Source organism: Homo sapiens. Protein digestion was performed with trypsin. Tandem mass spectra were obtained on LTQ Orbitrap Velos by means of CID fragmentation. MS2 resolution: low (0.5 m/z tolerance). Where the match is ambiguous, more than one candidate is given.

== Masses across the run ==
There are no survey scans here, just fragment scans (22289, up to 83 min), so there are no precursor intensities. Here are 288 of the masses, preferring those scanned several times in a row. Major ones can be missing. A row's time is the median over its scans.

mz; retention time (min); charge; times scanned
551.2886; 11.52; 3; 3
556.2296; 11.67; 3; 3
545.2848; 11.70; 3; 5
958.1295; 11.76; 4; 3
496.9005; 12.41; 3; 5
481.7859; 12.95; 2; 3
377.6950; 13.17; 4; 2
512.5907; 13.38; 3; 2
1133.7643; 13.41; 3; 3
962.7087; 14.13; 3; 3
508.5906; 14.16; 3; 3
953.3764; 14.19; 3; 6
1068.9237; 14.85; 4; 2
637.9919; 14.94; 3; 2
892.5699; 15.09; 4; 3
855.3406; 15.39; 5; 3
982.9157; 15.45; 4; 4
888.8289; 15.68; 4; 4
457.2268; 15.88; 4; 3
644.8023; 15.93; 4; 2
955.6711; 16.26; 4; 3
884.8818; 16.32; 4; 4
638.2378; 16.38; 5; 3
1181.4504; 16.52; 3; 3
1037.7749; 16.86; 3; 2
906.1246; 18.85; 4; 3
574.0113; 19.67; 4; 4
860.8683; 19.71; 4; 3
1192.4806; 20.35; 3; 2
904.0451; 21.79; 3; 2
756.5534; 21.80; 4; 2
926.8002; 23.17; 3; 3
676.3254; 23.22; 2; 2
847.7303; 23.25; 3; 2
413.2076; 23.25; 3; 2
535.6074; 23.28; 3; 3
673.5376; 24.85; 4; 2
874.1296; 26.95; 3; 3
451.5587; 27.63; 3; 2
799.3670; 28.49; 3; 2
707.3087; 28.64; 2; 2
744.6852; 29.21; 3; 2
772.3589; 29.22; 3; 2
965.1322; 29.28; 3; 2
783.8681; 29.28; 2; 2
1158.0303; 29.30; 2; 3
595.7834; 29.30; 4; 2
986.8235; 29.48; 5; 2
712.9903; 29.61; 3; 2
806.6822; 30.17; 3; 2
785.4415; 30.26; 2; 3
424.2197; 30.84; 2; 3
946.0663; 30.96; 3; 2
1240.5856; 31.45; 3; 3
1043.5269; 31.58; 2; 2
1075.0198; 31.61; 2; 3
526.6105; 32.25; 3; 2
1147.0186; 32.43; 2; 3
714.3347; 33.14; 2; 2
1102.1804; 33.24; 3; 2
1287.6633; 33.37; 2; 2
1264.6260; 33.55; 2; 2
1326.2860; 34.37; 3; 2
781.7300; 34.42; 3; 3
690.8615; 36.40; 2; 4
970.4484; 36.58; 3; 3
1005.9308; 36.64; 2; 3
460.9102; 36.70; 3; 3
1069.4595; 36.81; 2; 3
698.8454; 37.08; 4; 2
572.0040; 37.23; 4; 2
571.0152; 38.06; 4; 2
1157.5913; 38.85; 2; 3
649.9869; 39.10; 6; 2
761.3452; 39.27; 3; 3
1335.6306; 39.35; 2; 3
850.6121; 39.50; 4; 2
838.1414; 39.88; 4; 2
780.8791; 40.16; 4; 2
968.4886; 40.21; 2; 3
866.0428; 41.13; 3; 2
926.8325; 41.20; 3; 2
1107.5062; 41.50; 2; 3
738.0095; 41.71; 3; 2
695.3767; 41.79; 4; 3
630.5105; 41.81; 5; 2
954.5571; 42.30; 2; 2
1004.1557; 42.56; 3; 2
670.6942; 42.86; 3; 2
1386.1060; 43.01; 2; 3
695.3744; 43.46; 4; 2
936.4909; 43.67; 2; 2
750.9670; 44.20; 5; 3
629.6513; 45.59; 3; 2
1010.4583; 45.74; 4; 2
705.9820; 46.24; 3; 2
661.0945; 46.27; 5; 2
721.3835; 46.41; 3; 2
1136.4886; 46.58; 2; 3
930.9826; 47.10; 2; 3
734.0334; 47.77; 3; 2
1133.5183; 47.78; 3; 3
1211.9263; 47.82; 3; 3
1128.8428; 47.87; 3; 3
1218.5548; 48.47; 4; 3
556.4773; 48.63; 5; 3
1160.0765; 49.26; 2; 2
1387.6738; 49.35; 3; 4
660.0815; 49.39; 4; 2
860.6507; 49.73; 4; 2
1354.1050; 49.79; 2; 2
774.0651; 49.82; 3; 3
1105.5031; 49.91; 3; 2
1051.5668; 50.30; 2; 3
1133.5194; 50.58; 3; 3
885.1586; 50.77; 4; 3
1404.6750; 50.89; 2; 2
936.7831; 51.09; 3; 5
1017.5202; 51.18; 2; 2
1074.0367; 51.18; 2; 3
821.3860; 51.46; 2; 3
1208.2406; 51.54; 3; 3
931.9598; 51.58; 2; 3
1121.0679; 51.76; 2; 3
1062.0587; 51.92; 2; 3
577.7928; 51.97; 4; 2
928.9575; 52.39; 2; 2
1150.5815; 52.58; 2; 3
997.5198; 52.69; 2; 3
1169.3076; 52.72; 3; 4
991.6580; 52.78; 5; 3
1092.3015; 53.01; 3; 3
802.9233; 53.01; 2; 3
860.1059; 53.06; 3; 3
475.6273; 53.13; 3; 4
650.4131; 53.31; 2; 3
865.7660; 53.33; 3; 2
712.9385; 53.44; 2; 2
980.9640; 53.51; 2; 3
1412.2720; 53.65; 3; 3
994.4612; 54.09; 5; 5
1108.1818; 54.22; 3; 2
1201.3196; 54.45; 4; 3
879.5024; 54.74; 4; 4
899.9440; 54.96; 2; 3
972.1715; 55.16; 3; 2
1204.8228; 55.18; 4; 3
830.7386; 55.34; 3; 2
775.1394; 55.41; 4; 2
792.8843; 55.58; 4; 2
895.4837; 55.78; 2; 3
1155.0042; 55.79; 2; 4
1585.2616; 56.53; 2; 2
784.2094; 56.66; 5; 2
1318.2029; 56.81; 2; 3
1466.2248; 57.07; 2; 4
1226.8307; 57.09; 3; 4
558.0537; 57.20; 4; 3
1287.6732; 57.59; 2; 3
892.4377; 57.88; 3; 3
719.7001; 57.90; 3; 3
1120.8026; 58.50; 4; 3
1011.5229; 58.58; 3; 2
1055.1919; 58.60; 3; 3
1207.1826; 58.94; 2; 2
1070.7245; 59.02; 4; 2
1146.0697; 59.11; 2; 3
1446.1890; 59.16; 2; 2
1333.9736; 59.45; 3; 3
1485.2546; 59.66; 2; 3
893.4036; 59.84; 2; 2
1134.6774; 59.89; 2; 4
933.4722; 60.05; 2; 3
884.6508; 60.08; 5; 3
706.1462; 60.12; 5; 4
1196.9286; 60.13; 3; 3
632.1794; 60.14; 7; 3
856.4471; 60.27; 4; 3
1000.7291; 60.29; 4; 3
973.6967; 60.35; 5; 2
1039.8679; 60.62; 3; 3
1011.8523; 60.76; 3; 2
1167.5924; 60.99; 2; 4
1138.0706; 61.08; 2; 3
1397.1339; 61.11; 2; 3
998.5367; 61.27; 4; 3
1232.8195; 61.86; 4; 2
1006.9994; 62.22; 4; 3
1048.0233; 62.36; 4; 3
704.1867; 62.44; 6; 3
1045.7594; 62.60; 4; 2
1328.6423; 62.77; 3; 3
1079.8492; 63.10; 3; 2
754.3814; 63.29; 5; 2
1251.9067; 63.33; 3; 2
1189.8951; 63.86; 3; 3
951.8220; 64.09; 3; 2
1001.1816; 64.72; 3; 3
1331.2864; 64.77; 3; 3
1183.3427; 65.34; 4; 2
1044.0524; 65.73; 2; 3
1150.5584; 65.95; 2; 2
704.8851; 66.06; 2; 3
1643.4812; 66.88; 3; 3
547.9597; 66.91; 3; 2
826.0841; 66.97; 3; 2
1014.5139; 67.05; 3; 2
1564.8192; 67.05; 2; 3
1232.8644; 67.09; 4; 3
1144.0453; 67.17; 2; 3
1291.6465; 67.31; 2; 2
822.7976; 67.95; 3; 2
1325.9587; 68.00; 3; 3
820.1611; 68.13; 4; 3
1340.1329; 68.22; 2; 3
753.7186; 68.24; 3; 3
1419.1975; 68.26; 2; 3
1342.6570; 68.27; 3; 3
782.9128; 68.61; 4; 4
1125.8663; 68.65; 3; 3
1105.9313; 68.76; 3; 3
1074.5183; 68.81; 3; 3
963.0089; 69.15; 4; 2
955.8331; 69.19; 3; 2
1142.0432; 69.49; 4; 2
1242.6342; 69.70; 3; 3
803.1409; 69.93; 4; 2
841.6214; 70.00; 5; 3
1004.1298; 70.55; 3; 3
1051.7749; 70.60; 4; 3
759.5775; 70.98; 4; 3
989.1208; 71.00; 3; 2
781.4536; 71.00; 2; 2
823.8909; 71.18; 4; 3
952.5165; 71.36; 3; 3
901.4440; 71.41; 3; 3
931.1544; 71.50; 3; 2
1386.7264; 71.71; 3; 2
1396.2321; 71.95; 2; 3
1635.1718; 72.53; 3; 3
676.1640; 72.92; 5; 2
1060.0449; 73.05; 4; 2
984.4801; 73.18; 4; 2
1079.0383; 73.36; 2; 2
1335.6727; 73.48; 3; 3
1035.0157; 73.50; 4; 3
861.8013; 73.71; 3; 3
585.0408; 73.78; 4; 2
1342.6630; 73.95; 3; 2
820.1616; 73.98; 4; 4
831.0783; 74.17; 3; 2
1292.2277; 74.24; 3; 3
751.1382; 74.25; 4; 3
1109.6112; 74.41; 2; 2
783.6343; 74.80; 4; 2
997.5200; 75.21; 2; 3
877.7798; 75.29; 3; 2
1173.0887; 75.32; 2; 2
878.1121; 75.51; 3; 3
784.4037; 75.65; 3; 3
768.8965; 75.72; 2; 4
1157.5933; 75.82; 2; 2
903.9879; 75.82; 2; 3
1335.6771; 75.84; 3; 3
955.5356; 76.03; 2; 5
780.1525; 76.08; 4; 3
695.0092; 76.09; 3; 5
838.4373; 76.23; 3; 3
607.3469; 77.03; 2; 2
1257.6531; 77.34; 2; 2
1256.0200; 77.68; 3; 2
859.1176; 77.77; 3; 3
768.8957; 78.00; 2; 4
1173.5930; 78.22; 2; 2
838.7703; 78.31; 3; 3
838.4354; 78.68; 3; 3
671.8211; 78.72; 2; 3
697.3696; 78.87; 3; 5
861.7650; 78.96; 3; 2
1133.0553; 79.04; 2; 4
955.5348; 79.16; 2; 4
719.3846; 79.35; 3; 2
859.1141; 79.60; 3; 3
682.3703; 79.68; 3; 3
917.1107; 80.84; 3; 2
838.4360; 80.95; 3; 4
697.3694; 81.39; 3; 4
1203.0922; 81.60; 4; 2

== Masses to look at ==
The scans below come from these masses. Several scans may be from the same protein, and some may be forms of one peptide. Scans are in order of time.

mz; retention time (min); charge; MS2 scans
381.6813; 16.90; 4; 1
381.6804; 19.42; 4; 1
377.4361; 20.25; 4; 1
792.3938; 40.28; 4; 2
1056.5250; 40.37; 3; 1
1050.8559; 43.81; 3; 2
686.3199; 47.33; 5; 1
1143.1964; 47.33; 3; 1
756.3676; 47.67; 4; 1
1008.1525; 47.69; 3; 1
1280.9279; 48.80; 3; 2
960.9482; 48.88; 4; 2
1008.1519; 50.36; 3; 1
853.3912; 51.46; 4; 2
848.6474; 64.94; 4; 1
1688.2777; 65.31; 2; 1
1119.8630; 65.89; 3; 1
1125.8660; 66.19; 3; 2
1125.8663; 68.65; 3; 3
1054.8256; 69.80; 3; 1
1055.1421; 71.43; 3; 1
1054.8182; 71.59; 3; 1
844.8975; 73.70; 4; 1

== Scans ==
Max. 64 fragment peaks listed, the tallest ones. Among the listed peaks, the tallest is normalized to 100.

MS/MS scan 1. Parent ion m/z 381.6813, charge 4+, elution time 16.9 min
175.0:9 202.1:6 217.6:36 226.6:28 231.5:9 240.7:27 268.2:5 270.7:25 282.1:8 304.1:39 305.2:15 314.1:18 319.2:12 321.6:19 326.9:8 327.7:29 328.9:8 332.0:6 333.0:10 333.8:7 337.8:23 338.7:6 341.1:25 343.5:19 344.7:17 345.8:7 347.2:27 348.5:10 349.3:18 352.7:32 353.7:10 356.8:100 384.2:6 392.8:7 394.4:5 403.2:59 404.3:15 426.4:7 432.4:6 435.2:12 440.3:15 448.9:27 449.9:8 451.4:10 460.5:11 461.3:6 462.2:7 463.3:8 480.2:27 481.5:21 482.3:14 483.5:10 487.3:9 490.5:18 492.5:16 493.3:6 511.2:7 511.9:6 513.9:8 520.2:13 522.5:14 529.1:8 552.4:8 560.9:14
Candidates:
1. ERGHM[Oxidation]LEN[Deamidated]HVER - good
Assigned peaks:
175.0,y1
268.2,b2-18
304.1,y2
392.8,y6^2+
403.2,y3
404.3,y3 13C
435.2,b7^2+
462.2,b4-18
480.2,b4

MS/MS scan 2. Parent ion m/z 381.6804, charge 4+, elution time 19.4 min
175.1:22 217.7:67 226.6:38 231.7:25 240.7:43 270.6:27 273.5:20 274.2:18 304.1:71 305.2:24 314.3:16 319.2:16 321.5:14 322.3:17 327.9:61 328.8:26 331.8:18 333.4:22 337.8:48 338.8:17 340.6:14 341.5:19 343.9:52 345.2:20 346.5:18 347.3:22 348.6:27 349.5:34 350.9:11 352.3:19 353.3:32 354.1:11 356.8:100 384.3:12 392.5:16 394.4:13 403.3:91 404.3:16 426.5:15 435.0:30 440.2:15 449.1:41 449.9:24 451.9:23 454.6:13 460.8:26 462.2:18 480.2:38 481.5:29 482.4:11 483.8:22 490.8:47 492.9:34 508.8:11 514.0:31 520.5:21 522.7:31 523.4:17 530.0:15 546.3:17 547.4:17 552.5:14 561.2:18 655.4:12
Same precursor as scan 1, but 3 min later. Recurring here: that scan's b4, b7^2+, y1, y2 and y3.
Candidates:
1. ERGHM[Oxidation]LEN[Deamidated]HVER - firm
Assigned peaks:
175.1,y1
240.7,b4^2+
304.1,y2
314.3,b5^2+
403.3,y3
404.3,y3 13C
435.0,b7^2+
449.1,y7^2+
462.2,b4-18
480.2,b4
492.9,b8^2+
522.7,y8^2+
561.2,b9^2+
655.4,y5

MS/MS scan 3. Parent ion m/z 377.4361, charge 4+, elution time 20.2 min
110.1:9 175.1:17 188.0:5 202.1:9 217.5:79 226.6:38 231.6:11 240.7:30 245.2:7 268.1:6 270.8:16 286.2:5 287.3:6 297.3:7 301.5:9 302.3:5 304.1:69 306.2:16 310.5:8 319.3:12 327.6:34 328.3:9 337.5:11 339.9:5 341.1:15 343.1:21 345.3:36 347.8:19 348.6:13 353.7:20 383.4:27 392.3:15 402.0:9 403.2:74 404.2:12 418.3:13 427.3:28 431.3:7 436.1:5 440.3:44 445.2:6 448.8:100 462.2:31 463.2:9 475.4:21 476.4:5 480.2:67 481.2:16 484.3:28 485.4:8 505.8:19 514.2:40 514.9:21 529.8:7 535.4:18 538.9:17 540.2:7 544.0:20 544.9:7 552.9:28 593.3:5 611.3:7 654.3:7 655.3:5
Relative to scan 2, the neutral mass is about 16.98 Da lighter. The peaks in common include that scan's b4, b4^2+, y1, y2, y3 and y7^2+. Moved by the same mass, divided by the ion's charge: that scan's b5^2+ to 306.2, b8^2+ to 484.3, b9^2+ to 552.9, y8^2+ to 514.2.
Candidates:
1. ERGHMLENHVER - firm
Assigned peaks:
110.1,immonium H
175.1,y1
202.1,y3^2+
240.7,b4^2+
268.1,b2-18
270.8,y4^2+
304.1,y2
306.2,b5^2+
327.6,y5^2+
343.1,b3
392.3,y6^2+
403.2,y3
404.2,y3 13C
427.3,b7^2+
448.8,y7^2+
462.2,b4-18
463.2,b4-18 13C
475.4,b8-18^2+
480.2,b4
481.2,b4 13C
484.3,b8^2+
514.2,y8^2+
540.2,y4
552.9,b9^2+
654.3,y5

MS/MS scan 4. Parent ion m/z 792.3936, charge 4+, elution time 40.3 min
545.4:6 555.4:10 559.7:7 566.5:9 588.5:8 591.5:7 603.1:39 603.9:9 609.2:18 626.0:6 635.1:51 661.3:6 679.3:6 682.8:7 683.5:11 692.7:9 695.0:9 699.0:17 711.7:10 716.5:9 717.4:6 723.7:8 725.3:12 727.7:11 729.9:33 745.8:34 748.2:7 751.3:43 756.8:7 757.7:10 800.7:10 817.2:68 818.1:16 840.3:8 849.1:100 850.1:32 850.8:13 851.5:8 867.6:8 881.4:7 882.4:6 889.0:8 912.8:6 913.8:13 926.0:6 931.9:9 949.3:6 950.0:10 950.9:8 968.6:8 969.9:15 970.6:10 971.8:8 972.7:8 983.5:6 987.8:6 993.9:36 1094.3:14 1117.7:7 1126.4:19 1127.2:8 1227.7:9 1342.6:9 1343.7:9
Candidates:
1. GMADQDGLKPTIDKPSEDSPPLEM[Oxidation]LGPRR - firm
Assigned peaks:
566.5,y15^3+
591.5,y10^2+
609.2,y16^3+
635.1,y11^2+
751.3,y20^3+
800.7,y14^2+
849.1,y15^2+
889.0,y24^3+ or b25-18^3+
931.9,y25^3+
950.0,b18^2+
970.6,y17^2+ or y8-17
993.9,b19^2+ or y27^3+
1126.4,y20^2+
1227.7,b12
1342.6,b13
1343.7,b13 13C

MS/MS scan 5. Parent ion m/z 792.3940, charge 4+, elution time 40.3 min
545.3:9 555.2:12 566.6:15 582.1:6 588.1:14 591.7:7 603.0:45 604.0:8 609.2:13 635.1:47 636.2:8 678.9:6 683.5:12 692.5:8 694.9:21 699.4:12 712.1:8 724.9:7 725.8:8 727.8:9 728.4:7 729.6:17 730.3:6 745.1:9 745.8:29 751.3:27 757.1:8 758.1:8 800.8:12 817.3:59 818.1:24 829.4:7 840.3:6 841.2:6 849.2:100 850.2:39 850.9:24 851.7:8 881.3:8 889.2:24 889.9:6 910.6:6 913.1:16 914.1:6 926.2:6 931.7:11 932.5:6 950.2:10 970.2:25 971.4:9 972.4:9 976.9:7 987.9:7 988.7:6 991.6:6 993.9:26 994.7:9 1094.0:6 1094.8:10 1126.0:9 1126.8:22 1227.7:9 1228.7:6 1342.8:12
Same precursor as scan 4 and at about the same time. The peaks in common include scan 4's y11^2+, y14^2+, y15^2+, y15^3+, y16^3+, y20^2+, y20^3+ and y25^3+.
Candidates:
1. GMADQDGLKPTIDKPSEDSPPLEM[Oxidation]LGPRR - firm
Assigned peaks:
566.6,y15^3+
609.2,y16^3+
635.1,y11^2+
692.5,y12^2+
728.4,y6-17
751.3,y20^3+
757.1,y13^2+
800.8,y14^2+
849.2,y15^2+
913.1,y16^2+
931.7,y25^3+
950.2,b18^2+
993.9,b19^2+ or y27^3+
1126.0,y20^2+
1227.7,b12
1228.7,b12 13C
1342.8,b13

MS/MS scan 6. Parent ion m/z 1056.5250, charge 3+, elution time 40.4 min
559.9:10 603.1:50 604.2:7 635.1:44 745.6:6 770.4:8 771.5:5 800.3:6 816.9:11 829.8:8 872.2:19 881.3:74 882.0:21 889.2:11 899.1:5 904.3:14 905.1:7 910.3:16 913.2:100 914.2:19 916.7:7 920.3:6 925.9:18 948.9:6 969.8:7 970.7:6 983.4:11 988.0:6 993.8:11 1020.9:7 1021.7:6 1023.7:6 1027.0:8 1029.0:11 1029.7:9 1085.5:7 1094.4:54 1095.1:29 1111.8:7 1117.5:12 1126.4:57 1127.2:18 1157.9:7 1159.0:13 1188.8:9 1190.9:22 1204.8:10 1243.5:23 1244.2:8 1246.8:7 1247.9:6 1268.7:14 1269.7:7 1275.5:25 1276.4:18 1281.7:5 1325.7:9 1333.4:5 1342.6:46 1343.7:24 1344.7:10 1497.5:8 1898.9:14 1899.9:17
Candidates:
1. GMADQDGLKPTIDKPSEDSPPLEM[Oxidation]LGPRR via the M+1 peak - good
Assigned peaks:
635.1,y11^2+
770.4,b8-18
771.5,b8-18 13C
800.3,y14^2+
913.2,y16^2+
993.8,b19^2+ or y27^3+
1027.0,y18^2+
1117.5,y20-17^2+ or y20-18^2+
1126.4,y20^2+
1246.8,y22^2+
1268.7,y11
1269.7,y11 13C
1275.5,y23^2+
1325.7,b13-17
1342.6,b13
1343.7,b13 13C
1898.9,b18
1899.9,b18 13C

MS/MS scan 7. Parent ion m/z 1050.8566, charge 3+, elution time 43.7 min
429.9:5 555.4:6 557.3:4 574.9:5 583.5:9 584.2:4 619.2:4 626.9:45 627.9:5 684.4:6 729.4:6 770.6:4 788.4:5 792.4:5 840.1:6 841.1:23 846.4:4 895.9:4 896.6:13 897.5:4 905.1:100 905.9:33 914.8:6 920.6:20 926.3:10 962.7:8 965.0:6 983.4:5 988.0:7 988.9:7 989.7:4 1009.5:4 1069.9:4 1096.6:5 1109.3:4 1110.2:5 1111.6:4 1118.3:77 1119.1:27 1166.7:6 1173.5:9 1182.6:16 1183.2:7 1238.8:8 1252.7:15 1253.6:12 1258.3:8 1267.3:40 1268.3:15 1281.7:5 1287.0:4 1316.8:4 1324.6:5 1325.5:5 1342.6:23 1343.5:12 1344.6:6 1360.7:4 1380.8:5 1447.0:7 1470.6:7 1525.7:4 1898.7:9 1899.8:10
Compared with scan 4, the neutral mass is about 16.00 Da lighter. Recurring here: that scan's b13. Shifted by that mass, divided by the ion's charge: that scan's y10^2+ to 583.5, y11^2+ to 626.9, y14^2+ to 792.4, y15^2+ to 841.1, y20^2+ to 1118.3.
Candidates:
1. GMADQDGLKPTIDKPSEDSPPLEMLGPRR - firm
Assigned peaks:
429.9,y7^2+
583.5,y10^2+
626.9,y11^2+
684.4,y12^2+
729.4,y6
792.4,y14^2+
841.1,y15^2+
895.9,y16-18^2+
905.1,y16^2+
926.3,y25^3+
962.7,y17^2+
1118.3,y20^2+
1173.5,y21-17^2+ or y21-18^2+
1182.6,y21^2+
1238.8,y22^2+
1252.7,y11
1253.6,y11 13C
1258.3,y23-18^2+
1267.3,y23^2+
1325.5,b13-17
1342.6,b13
1343.5,b13 13C
1470.6,b14
1898.7,b18
1899.8,b18 13C

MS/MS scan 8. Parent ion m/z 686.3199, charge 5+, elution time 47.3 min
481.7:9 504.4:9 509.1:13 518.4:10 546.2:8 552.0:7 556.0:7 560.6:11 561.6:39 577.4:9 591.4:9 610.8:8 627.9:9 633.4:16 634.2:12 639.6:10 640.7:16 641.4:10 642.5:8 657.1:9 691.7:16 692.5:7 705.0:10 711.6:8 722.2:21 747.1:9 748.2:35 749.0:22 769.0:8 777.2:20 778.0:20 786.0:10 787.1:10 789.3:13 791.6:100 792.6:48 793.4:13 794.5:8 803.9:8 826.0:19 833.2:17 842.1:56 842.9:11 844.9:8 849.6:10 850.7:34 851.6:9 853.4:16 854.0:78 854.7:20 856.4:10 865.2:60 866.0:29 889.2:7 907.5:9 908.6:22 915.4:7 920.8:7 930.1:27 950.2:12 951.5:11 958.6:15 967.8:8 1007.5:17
Candidates:
1. QSSFKADVQAHGEGQEFSITC[Carbamidomethyl]LVDEEEMKK - good
Assigned peaks:
748.2,y12^2+
786.0,b15^2+
791.6,y13^2+
850.7,b16^2+
865.2,y14^2+
908.6,y7
967.8,b18^2+
1007.5,y8

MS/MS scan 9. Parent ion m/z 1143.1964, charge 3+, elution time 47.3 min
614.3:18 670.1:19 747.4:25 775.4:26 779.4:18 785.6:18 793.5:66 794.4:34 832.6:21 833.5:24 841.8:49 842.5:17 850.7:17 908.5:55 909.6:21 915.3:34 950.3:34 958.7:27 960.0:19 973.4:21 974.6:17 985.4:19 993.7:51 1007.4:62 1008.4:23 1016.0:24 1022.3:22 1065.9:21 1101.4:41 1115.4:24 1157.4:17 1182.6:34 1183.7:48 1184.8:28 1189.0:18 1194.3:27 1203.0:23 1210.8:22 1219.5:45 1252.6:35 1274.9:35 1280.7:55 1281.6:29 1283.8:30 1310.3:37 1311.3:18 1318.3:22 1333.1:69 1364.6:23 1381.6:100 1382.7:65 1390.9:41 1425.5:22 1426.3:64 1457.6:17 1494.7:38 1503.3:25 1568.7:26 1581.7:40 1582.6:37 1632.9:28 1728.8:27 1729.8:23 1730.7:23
The same neutral mass as scan 8, in a different charge state and at about the same time. Recurring here: scan 8's b16^2+, y7 and y8.
Candidates:
1. QSSFKADVQAHGEGQEFSITC[Carbamidomethyl]LVDEEEMKK - firm
Assigned peaks:
775.4,y6-18
793.5,y6
794.4,y6 13C
850.7,b16^2+
908.5,y7
909.6,y7 13C
958.7,b18-18^2+
973.4,b9-18
993.7,y16^2+
1007.4,y8
1008.4,y8 13C
1022.3,y17^2+
1115.4,y19^2+
1183.7,y20^2+
1219.5,y21^2+
1280.7,y10
1281.6,y10 13C
1318.3,b24^2+
1364.6,y11-17
1381.6,y11
1494.7,y12
1581.7,y13
1582.6,y13 13C
1728.8,y14
1729.8,y14 13C

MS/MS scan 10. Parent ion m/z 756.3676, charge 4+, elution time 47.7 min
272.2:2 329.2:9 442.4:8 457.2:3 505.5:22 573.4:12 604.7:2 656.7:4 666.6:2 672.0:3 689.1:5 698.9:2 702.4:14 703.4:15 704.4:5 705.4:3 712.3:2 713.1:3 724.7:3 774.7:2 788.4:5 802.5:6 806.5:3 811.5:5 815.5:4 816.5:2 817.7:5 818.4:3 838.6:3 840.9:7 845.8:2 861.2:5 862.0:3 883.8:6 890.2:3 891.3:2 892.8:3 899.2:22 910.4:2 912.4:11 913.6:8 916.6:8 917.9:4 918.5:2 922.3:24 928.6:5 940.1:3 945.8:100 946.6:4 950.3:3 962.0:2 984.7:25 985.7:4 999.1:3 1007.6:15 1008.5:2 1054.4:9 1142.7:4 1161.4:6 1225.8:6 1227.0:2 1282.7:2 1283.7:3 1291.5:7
Candidates:
1. GMADQDGLKPTIDKPSEDS[Formyl]PPLEMLGPR - fair
2. GMADQDGLKPTIDKPS[Formyl]EDSPPLEMLGPR - speculative
Assigned peaks (best match):
272.2,y2
329.2,y3
442.4,y4
505.5,y9^2+
573.4,y5
702.4,y6
703.4,y19^3+
788.4,b8
815.5,y7
816.5,y7 13C
912.4,y8
913.6,y8 13C
916.6,b9
945.8,y26^3+
1007.6,b19^2+
1054.4,y19^2+
1225.8,b23^2+

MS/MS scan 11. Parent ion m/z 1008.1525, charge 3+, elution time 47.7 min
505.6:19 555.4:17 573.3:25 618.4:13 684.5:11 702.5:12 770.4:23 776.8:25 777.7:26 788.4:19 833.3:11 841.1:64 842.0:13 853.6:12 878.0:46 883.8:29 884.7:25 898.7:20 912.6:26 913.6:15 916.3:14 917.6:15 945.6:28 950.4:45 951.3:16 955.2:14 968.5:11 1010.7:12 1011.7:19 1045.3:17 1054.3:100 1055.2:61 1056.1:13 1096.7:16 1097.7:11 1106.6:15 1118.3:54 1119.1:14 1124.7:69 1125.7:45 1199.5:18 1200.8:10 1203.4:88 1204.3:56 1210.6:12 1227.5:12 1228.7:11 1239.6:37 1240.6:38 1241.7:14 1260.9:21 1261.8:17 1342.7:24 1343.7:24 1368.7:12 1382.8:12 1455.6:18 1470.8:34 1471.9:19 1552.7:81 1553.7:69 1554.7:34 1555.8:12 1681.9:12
Relative to scan 7, this peptide measures about 128.11 Da lighter. Shared peaks include scan 7's b13 and b14. Shifted by that mass, divided by the ion's charge: that scan's y11 to 1124.7 (y10 here), y15^2+ to 776.8 (y14^2+ here), y16^2+ to 841.1 (y15^2+ here), y17^2+ to 898.7 (y16^2+ here), y20^2+ to 1054.3 (y19^2+ here).
Candidates:
1. GMADQDGLKPTIDKPSEDS[Formyl]PPLEMLGPR - good
Assigned peaks:
555.4,y5-18
573.3,y5
618.4,b6
702.5,y6
770.4,b8-18
776.8,y14^2+
788.4,b8
841.1,y15^2+
898.7,y16^2+
912.6,y8
913.6,y8 13C
945.6,y26^3+
950.4,b18^2+ or b27^3+
955.2,y17^2+
1054.3,y19^2+
1106.6,y10-18
1118.3,y20^2+
1124.7,y10
1125.7,y10 13C
1203.4,y22^2+
1210.6,b12-17
1227.5,b12
1228.7,b12 13C
1239.6,y11
1260.9,y23^2+
1342.7,b13
1343.7,b13 13C
1368.7,y12
1455.6,y13
1470.8,b14
1471.9,b14 13C
1552.7,y14
1553.7,y14 13C

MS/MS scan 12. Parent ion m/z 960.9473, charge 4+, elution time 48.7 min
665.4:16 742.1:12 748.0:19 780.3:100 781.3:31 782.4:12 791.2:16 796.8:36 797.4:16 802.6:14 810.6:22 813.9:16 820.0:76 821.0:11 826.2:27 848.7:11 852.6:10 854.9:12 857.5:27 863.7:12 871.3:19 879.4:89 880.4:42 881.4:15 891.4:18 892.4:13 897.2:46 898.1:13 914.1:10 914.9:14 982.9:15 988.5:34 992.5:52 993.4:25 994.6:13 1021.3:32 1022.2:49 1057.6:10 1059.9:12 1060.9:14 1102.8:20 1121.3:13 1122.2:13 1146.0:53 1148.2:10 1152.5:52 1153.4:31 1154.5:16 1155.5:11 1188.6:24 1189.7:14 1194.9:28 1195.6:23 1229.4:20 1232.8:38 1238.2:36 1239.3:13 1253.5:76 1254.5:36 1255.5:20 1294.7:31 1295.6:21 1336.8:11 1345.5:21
Candidates:
1. IADNKQSSFKADVQAHGEGQEFSITC[Carbamidomethyl]LVDEEEMK - firm
Assigned peaks:
665.4,y5
780.3,y6
781.3,y6 13C
796.8,b22^3+
802.6,b15^2+
879.4,y7
880.4,y7 13C
897.2,b25^3+
992.5,y8 or b19^2+
1021.3,b28^3+
1121.3,b21^2+
1152.5,y9
1153.4,y9 13C
1238.2,b23^2+
1253.5,y10
1254.5,y10 13C
1294.7,b24^2+

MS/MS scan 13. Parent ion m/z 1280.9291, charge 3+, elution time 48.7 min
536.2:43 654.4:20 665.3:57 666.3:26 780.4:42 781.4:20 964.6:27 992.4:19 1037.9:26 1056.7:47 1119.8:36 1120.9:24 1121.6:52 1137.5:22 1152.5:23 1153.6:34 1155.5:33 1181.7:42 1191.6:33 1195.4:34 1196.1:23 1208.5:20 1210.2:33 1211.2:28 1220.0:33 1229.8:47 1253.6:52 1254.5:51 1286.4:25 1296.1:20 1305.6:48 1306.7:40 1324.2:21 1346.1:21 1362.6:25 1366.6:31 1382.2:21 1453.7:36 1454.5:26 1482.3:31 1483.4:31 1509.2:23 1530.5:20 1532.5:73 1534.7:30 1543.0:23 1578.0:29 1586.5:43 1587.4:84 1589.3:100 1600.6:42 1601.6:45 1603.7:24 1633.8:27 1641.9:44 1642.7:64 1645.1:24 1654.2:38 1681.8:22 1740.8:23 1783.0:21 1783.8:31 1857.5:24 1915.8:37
The same neutral mass as scan 12, at another charge and at about the same time. Shared peaks include that scan's y5, y6, y9 and y10.
Candidates:
1. IADNKQSSFKADVQAHGEGQEFSITC[Carbamidomethyl]LVDEEEMK - firm
Assigned peaks:
536.2,y4
665.3,y5
666.3,y5 13C
780.4,y6
781.4,y6 13C
992.4,y8
1056.7,b20^2+
1119.8,y19^2+ or b10
1152.5,y9
1155.5,y20^2+
1253.6,y10
1254.5,y10 13C
1305.6,b12
1306.7,b12 13C
1366.6,y11
1453.7,y12
1454.5,y12 13C
1543.0,y27^2+
1586.5,y28^2+
1600.6,y13
1601.6,y13 13C
1603.7,b15
1740.8,b16

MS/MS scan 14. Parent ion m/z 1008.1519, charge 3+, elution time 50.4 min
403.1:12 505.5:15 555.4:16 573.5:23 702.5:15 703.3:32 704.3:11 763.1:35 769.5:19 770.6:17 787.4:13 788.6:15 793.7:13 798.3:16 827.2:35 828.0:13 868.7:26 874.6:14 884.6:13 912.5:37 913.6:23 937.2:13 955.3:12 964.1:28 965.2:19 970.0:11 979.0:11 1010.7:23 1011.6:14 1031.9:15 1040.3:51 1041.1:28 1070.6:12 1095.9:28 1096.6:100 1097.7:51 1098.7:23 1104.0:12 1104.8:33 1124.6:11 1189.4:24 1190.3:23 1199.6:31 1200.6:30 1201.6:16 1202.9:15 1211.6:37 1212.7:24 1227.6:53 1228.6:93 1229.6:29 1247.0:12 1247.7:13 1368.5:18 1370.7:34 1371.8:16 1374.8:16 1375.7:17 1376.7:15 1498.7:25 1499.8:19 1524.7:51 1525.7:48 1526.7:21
Same precursor as scan 11, but 3 min later. A modification may sit on another residue here, which would move the fragments between the two sites. The peaks in common include that scan's y5, y6 and y8.
Candidates:
1. [Formyl]-GMADQDGLKPTIDKPSEDSPPLEMLGPR - good
Assigned peaks:
403.1,b4
505.5,y9^2+
573.5,y5
702.5,y6
703.3,b7
704.3,b7 13C
763.1,y14^2+
798.3,b8-18 or b15^2+
827.2,y15^2+
884.6,y16^2+
912.5,y8
913.6,y8 13C
964.1,b18^2+
1040.3,y19^2+
1096.6,y10
1097.7,y10 13C
1104.8,b21^2+
1189.4,y22^2+
1211.6,y11
1212.7,y11 13C
1227.6,a12
1247.0,y23^2+
1368.5,y25^2+
1370.7,b13
1371.8,b13 13C
1498.7,b14
1499.8,b14 13C
1524.7,y14
1525.7,y14 13C

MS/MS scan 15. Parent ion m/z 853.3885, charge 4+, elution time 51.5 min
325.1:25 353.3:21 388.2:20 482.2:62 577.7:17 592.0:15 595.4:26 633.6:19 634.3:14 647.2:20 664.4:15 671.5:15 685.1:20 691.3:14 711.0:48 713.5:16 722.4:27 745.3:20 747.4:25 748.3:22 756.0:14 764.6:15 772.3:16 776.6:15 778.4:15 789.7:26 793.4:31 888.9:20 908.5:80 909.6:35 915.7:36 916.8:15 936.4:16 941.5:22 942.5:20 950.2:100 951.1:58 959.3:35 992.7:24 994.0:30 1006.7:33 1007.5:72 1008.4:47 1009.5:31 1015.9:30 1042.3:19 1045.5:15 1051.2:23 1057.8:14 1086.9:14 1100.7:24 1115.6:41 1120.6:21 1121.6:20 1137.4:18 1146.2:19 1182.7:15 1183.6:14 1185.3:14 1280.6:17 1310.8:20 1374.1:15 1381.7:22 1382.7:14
Compared with scan 8, the neutral mass is about 17.04 Da lighter. Shared peaks include that scan's y7 and y8. Moved by the same mass, divided by the ion's charge: that scan's b18^2+ to 959.3.
Candidates:
1. [Gln->pyro-Glu]-QSSFKADVQAHGEGQEFSITC[Carbamidomethyl]LVDEEEMKK - good
Assigned peaks:
388.2,y3-18
592.0,b11^2+
664.4,y5
685.1,b13^2+
711.0,b20^3+
713.5,b14^2+
747.4,b7
764.6,b21^3+
789.7,y20^3+
793.4,y6
908.5,y7
909.6,y7 13C
915.7,b17^2+
950.2,b18-18^2+
959.3,b18^2+
994.0,y16^2+ or y26^3+
1006.7,b19-18^2+
1007.5,y8
1008.4,y8 13C
1015.9,b19^2+
1045.5,b10
1086.9,y18^2+
1100.7,y29^3+
1120.6,y9
1146.2,b21^2+
1182.7,b11
1280.6,y10
1374.1,b25^2+
1381.7,y11
1382.7,y11 13C

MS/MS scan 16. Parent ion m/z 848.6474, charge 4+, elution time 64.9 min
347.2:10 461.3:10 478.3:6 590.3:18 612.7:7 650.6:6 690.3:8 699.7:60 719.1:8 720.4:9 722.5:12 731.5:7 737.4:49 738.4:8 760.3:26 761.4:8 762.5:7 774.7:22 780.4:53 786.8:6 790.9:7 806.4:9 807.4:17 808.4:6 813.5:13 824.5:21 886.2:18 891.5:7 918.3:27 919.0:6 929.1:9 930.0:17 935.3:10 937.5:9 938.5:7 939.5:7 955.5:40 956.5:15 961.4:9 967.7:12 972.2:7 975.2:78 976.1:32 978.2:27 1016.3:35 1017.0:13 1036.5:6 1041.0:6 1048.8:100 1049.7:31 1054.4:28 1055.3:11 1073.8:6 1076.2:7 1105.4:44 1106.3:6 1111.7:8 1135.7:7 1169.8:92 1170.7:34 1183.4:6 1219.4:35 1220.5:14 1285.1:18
Candidates:
1. GRFPLYNLGFGHNVDFNFLEVMSM[Oxidation]ENN[Deamidated]GR - good
2. GRFPLYNLGFGHNVDFNFLEVMSM[Oxidation]EN[Deamidated]NGR - speculative
Assigned peaks (best match):
347.2,y3
461.3,y4
478.3,y8^2+
590.3,y5
699.7,b18^3+
720.4,y6-17
722.5,y12^2+
737.4,y6
738.4,y6 13C
780.4,b20^3+
806.4,y7-18
807.4,y7-17
808.4,y7-17 13C
813.5,b21^3+
824.5,y7
886.2,b23^3+
918.3,b16^2+
937.5,y8-18
955.5,y8
956.5,y8 13C
975.2,b17^2+
978.2,b25^3+
1016.3,b26^3+
1017.0,y17^2+
1036.5,y9-18
1048.8,b18^2+
1105.4,b19^2+
1169.8,b20^2+
1183.4,y10
1219.4,b21^2+
1285.1,b22^2+

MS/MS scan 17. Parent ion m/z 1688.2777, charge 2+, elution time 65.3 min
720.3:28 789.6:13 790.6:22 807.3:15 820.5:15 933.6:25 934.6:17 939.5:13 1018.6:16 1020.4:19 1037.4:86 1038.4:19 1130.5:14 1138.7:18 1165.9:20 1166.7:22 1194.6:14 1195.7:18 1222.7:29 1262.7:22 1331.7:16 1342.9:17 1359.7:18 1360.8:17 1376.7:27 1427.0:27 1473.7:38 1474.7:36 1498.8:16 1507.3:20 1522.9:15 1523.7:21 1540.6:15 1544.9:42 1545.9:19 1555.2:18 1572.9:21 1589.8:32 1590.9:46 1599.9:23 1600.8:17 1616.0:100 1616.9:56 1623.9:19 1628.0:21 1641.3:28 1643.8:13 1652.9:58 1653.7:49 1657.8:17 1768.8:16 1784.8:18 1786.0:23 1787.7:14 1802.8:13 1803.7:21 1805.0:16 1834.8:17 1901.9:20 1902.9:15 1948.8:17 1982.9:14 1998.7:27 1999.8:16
Candidates:
1. GRFPLYNLGFGHNVDFNFLEVMSMENNGR via the M+1 peak - tentative
2. GRFPLYNLGFGHN[Deamidated]VDFNFLEVMSMENNGR - speculative
Assigned peaks (best match):
720.3,y6
807.3,y7
820.5,a7
933.6,a8
1018.6,b9
1020.4,y9-17
1037.4,y9
1038.4,y9 13C
1165.9,b10
1166.7,y10
1194.6,a11
1222.7,b11
1331.7,a12
1342.9,b12-17
1359.7,b12
1360.8,b12 13C
1473.7,b13
1474.7,b13 13C
1523.7,y13-17
1540.6,y13
1572.9,b14
1784.8,y15-18
1802.8,y15
1834.8,b16
1901.9,y16
1902.9,y16 13C

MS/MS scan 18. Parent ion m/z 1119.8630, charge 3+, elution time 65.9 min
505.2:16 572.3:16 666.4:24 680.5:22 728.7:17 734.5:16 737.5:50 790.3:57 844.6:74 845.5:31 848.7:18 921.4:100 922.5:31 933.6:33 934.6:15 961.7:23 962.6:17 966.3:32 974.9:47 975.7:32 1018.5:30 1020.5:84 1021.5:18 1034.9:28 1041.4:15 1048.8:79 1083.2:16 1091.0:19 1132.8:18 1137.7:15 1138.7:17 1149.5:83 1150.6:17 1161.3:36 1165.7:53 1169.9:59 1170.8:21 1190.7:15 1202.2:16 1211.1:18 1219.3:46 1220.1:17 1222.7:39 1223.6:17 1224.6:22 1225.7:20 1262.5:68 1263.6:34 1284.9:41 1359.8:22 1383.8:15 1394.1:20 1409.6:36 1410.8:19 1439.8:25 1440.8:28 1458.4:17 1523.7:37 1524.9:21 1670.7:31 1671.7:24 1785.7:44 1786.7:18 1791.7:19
Candidates:
1. GRFPLYNLGFGHNVDFNFLEVMSMEN[Ammonia-loss]NGR - speculative
2. GRFPLYNLGFGHNVDFNFLEVMSMENN[Ammonia-loss]GR - speculative
Assigned peaks (best match):
572.3,y5
680.5,b12^2+
734.5,b6
737.5,b13^2+ or b19^3+
790.3,y7
844.6,b15^2+
921.4,y8
922.5,y8 13C
974.9,b17^2+
1018.5,b9
1020.5,y9
1021.5,y9 13C
1048.8,b18^2+ or y27^3+
1137.7,a10
1149.5,y10
1150.6,y10 13C
1165.7,b10
1169.9,b20^2+
1219.3,b21^2+
1222.7,b11
1223.6,b11 13C
1262.5,y11
1263.6,y11 13C
1284.9,b22^2+
1359.8,b12
1394.1,y24^2+ or b24^2+
1409.6,y12
1458.4,b25^2+
1523.7,y13
1524.9,y13 13C
1670.7,y14
1671.7,y14 13C
1785.7,y15
1786.7,y15 13C

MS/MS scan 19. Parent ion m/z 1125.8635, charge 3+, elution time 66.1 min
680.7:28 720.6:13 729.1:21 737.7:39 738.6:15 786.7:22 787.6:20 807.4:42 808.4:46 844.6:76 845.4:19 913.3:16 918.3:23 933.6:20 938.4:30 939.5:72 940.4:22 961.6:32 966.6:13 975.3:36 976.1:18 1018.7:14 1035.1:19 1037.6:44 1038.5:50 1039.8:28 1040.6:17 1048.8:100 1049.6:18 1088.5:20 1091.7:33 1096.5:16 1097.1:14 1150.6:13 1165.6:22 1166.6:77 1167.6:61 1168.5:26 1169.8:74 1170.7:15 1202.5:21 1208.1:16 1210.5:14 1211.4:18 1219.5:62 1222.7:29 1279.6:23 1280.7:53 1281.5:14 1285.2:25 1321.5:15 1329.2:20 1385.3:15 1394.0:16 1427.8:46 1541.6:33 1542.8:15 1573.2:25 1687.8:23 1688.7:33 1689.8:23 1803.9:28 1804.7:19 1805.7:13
Candidates:
1. GRFPLYNLGFGHNVDFNFLEVMSMENN[Deamidated]GR - tentative
2. GRFPLYNLGFGHNVDFN[Deamidated]FLEVMSMENNGR - speculative
3. GRFPLYNLGFGHN[Deamidated]VDFNFLEVMSMENNGR - speculative
4. GRFPLYNLGFGHNVDFNFLEVMSMEN[Deamidated]NGR - speculative
Assigned peaks (best match):
737.7,b13^2+ or y19^3+
808.4,y7
844.6,b15^2+
918.3,b16^2+
933.6,a8
939.5,y8
940.4,y8 13C
961.6,b8
975.3,b17^2+
1018.7,b9
1038.5,y9
1039.8,b18-18^2+
1048.8,b18^2+
1150.6,y10-17
1165.6,b10
1167.6,y10
1168.5,y10 13C
1169.8,b20^2+
1208.1,y21^2+
1219.5,b21^2+
1222.7,b11
1280.7,y11
1281.5,y11 13C
1321.5,y23^2+
1394.0,b24^2+
1427.8,y12
1541.6,y13
1542.8,y13 13C
1687.8,b15
1688.7,y14
1689.8,y14 13C
1803.9,y15
1804.7,y15 13C

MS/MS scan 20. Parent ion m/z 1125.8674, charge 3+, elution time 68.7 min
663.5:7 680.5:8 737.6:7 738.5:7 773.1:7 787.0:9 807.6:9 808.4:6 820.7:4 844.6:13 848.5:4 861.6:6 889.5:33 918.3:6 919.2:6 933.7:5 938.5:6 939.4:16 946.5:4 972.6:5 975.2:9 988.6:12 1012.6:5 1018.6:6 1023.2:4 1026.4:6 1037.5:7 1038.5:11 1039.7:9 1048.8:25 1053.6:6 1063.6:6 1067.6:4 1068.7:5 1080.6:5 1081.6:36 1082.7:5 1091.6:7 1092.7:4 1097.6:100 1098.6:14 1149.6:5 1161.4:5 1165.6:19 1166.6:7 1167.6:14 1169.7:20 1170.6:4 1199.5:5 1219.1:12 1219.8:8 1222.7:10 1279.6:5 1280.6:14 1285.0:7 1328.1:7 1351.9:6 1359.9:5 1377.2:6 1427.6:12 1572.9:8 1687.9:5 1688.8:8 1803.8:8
Relative to scan 16, this peptide measures about 15.98 Da lighter. The peaks in common include scan 16's b17^2+, b18^2+, b20^2+ and b21^2+. Shifted by that mass: scan 16's y7 to 808.4, y8 to 939.4, y10 to 1167.6.
Candidates:
1. GRFPLYNLGFGHNVDFNFLEVMSMENN[Deamidated]GR - fair
2. GRFPLYNLGFGHNVDFNFLEVMSMEN[Deamidated]NGR - speculative
Assigned peaks (best match):
680.5,b12^2+
787.0,b14^2+ or y20^3+
808.4,y7
844.6,b15^2+
848.5,b7
939.4,y8
975.2,b17^2+
1018.6,b9
1038.5,y9
1048.8,b18^2+
1165.6,b10
1166.6,b10 13C
1167.6,y10
1169.7,b20^2+
1219.1,b21^2+
1222.7,b11
1280.6,y11
1328.1,b23^2+
1427.6,y12
1687.9,b15
1688.8,y14
1803.8,y15

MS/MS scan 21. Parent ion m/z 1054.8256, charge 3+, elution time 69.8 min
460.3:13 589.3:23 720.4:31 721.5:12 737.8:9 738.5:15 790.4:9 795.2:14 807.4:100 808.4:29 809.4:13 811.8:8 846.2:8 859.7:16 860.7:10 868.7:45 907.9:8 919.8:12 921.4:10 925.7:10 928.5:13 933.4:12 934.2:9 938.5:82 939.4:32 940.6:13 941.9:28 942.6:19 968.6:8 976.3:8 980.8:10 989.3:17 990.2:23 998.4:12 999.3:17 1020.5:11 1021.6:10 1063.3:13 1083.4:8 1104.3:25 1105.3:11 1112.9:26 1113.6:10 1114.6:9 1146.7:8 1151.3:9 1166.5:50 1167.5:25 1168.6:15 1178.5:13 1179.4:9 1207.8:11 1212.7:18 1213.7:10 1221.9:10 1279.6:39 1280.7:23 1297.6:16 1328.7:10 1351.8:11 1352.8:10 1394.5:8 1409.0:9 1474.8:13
Candidates:
1. FPLYNLGFGHNVDFNFLEVMSMENNGR via the M+1 peak - good
Assigned peaks:
460.3,y4
589.3,y5
720.4,y6
721.5,y6 13C
790.4,y7-17
807.4,y7
808.4,y7 13C
811.8,b14^2+
868.7,b15^2+
921.4,y8-17
938.5,y8
939.4,y8 13C
1020.5,y9-17
1063.3,b18^2+
1112.9,b19^2+
1146.7,b10
1166.5,y10
1167.5,y10 13C
1207.8,y21^2+
1212.7,b21-18^2+
1221.9,b21^2+
1279.6,y11
1280.7,y11 13C
1351.8,b23^2+
1409.0,b24^2+
1474.8,b13

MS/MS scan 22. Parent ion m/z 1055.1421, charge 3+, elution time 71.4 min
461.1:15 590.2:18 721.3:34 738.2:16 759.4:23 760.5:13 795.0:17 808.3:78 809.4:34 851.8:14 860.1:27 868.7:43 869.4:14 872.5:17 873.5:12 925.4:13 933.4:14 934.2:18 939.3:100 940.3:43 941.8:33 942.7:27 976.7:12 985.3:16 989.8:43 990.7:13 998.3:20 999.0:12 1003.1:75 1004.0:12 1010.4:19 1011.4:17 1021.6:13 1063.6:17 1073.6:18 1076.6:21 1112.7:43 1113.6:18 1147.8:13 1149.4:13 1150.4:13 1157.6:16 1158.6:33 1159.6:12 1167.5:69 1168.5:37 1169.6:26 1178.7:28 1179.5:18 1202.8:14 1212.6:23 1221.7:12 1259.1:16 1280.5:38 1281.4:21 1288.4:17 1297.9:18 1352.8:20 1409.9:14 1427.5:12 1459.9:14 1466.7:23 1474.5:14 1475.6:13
Candidates:
1. FPLYN[Deamidated]LGFGHNVDFNFLEVMSMENN[Deamidated]GR - fair
2. FPLYN[Deamidated]LGFGHNVDFNFLEVMSMEN[Deamidated]NGR - speculative
3. FPLYNLGFGHN[Deamidated]VDFNFLEVMSMENN[Deamidated]GR - speculative
Assigned peaks (best match):
461.1,y4
590.2,y5
721.3,y6
738.2,b13^2+
808.3,y7
809.4,y7 13C
860.1,b15-18^2+
868.7,b15^2+
939.3,y8
940.3,y8 13C
999.0,b17^2+
1010.4,b9
1063.6,b18^2+
1112.7,b19^2+
1149.4,y10-18
1150.4,y10-17
1167.5,y10
1168.5,y10 13C
1178.7,b20^2+
1280.5,y11
1281.4,y11 13C
1427.5,y12
1466.7,b25^2+

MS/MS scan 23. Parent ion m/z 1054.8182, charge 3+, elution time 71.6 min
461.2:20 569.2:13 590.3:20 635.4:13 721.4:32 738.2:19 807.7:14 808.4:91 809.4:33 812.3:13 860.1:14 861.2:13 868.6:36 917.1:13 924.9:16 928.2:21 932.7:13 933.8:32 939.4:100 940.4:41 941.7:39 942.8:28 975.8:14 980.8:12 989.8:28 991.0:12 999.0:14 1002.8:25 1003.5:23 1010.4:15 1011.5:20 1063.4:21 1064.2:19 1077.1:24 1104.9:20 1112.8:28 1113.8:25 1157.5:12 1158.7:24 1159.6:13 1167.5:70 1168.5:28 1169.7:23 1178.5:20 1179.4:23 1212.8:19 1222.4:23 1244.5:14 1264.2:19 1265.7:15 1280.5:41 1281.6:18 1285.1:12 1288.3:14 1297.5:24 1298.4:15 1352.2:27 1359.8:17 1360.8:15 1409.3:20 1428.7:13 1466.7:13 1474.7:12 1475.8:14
Candidates:
1. FPLYNLGFGHNVDFNFLEVMSMENN[Deamidated]GR - fair
2. FPLYNLGFGHNVDFNFLEVMSMEN[Deamidated]NGR - speculative
Assigned peaks (best match):
461.2,y4
590.3,y5
635.4,b5
721.4,y6
808.4,y7
809.4,y7 13C
868.6,b15^2+
939.4,y8
940.4,y8 13C
1063.4,b18^2+
1112.8,b19^2+
1167.5,y10
1168.5,y10 13C
1179.4,y20^2+
1212.8,b21-18^2+
1280.5,y11
1281.6,y11 13C
1359.8,b12
1360.8,b12 13C
1474.7,b13
1475.8,b13 13C

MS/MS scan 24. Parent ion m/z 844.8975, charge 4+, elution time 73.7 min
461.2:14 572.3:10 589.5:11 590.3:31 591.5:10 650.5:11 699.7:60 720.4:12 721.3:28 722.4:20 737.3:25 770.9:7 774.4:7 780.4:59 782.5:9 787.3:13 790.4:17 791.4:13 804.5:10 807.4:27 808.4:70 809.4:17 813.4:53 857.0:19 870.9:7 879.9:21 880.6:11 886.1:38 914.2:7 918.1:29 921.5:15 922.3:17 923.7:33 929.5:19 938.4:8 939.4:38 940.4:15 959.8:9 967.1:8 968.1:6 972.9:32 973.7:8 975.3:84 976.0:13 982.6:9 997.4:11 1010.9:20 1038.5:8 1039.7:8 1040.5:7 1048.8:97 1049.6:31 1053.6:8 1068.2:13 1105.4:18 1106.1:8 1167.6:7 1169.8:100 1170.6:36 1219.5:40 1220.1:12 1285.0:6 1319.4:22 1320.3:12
Candidates:
1. GRFPLYNLGFGHNVDFNFLEVMSMENN[Deamidated]GR via the M+1 peak - tentative
2. GRFPLYNLGFGHNVDFN[Deamidated]FLEVMSMENN[Deamidated]GR - speculative
3. GRFPLYNLGFGHN[Deamidated]VDFNFLEVMSMENN[Deamidated]GR - speculative
4. GRFPLYN[Deamidated]LGFGHNVDFNFLEVMSMENN[Deamidated]GR - speculative
Assigned peaks (best match):
461.2,y4
572.3,y5-18
590.3,y5
591.5,y5 13C
650.5,b17^3+
699.7,b18^3+
721.3,y6
737.3,b19^3+ or b13^2+
780.4,b20^3+
787.3,b14^2+
790.4,y7-18
808.4,y7
809.4,y7 13C
813.4,b21^3+
857.0,b22^3+
886.1,b23^3+
918.1,b16^2+
921.5,y8-18
922.3,y8-17
939.4,y8
940.4,y8 13C
972.9,b25^3+
975.3,b17^2+
1038.5,y9
1048.8,b18^2+
1105.4,b19^2+
1106.1,y19^2+
1167.6,y10
1169.8,b20^2+
1219.5,b21^2+
1285.0,b22^2+
1319.4,b23-18^2+

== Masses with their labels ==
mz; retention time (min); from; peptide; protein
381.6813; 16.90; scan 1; ERGHM[Oxidation]LEN[Deamidated]HVER; ITIH1
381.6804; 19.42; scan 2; ERGHM[Oxidation]LEN[Deamidated]HVER; ITIH1
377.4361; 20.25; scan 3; ERGHMLENHVER; ITIH1
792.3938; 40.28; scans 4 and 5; GMADQDGLKPTIDKPSEDSPPLEM[Oxidation]LGPRR; ITIH1
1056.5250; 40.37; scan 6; GMADQDGLKPTIDKPSEDSPPLEM[Oxidation]LGPRR via the M+1 peak; ITIH1
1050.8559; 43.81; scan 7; GMADQDGLKPTIDKPSEDSPPLEMLGPRR; ITIH1
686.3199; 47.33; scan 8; QSSFKADVQAHGEGQEFSITC[Carbamidomethyl]LVDEEEMKK; ITIH1
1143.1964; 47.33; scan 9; QSSFKADVQAHGEGQEFSITC[Carbamidomethyl]LVDEEEMKK; ITIH1
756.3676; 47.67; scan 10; GMADQDGLKPTIDKPSEDS[Formyl]PPLEMLGPR (site uncertain); ITIH1
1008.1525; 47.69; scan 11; GMADQDGLKPTIDKPSEDS[Formyl]PPLEMLGPR; ITIH1
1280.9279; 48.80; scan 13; IADNKQSSFKADVQAHGEGQEFSITC[Carbamidomethyl]LVDEEEMK; ITIH1
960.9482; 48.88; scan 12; IADNKQSSFKADVQAHGEGQEFSITC[Carbamidomethyl]LVDEEEMK; ITIH1
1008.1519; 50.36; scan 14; [Formyl]-GMADQDGLKPTIDKPSEDSPPLEMLGPR; ITIH1
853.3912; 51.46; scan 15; [Gln->pyro-Glu]-QSSFKADVQAHGEGQEFSITC[Carbamidomethyl]LVDEEEMKK; ITIH1
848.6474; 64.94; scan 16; GRFPLYNLGFGHNVDFNFLEVMSM[Oxidation]ENN[Deamidated]GR (site uncertain); ITIH1
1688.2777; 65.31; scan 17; GRFPLYNLGFGHNVDFNFLEVMSMENNGR via the M+1 peak (modification uncertain); ITIH1
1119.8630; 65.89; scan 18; GRFPLYNLGFGHNVDFNFLEVMSMEN[Ammonia-loss]NGR (only a guess); ITIH1, if the peptide is right
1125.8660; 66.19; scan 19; GRFPLYNLGFGHNVDFNFLEVMSMENN[Deamidated]GR (site uncertain); ITIH1
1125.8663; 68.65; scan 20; GRFPLYNLGFGHNVDFNFLEVMSMENN[Deamidated]GR (site uncertain); ITIH1
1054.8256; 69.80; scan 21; FPLYNLGFGHNVDFNFLEVMSMENNGR via the M+1 peak; ITIH1
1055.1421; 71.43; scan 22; FPLYN[Deamidated]LGFGHNVDFNFLEVMSMENN[Deamidated]GR (site uncertain); ITIH1
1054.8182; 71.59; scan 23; FPLYNLGFGHNVDFNFLEVMSMENN[Deamidated]GR (site uncertain); ITIH1
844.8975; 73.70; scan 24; GRFPLYNLGFGHNVDFNFLEVMSMENN[Deamidated]GR via the M+1 peak (only a guess); ITIH1, if the peptide is right

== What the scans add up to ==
- Scans 1, 2, 3, 4, 5, 6, 7, 8, 9, 10, 11, 12, 13, 14, 15, 16, 17, 19, 20, 21, 22 and 23: 7 peptides of Inter-alpha-trypsin inhibitor heavy chain H1 (ITIH1, P19827). These scans cover residues 426-454, 515-549, 553-564 and 613-641 of its 911 residues. Scans 18 and 24 may belong here too.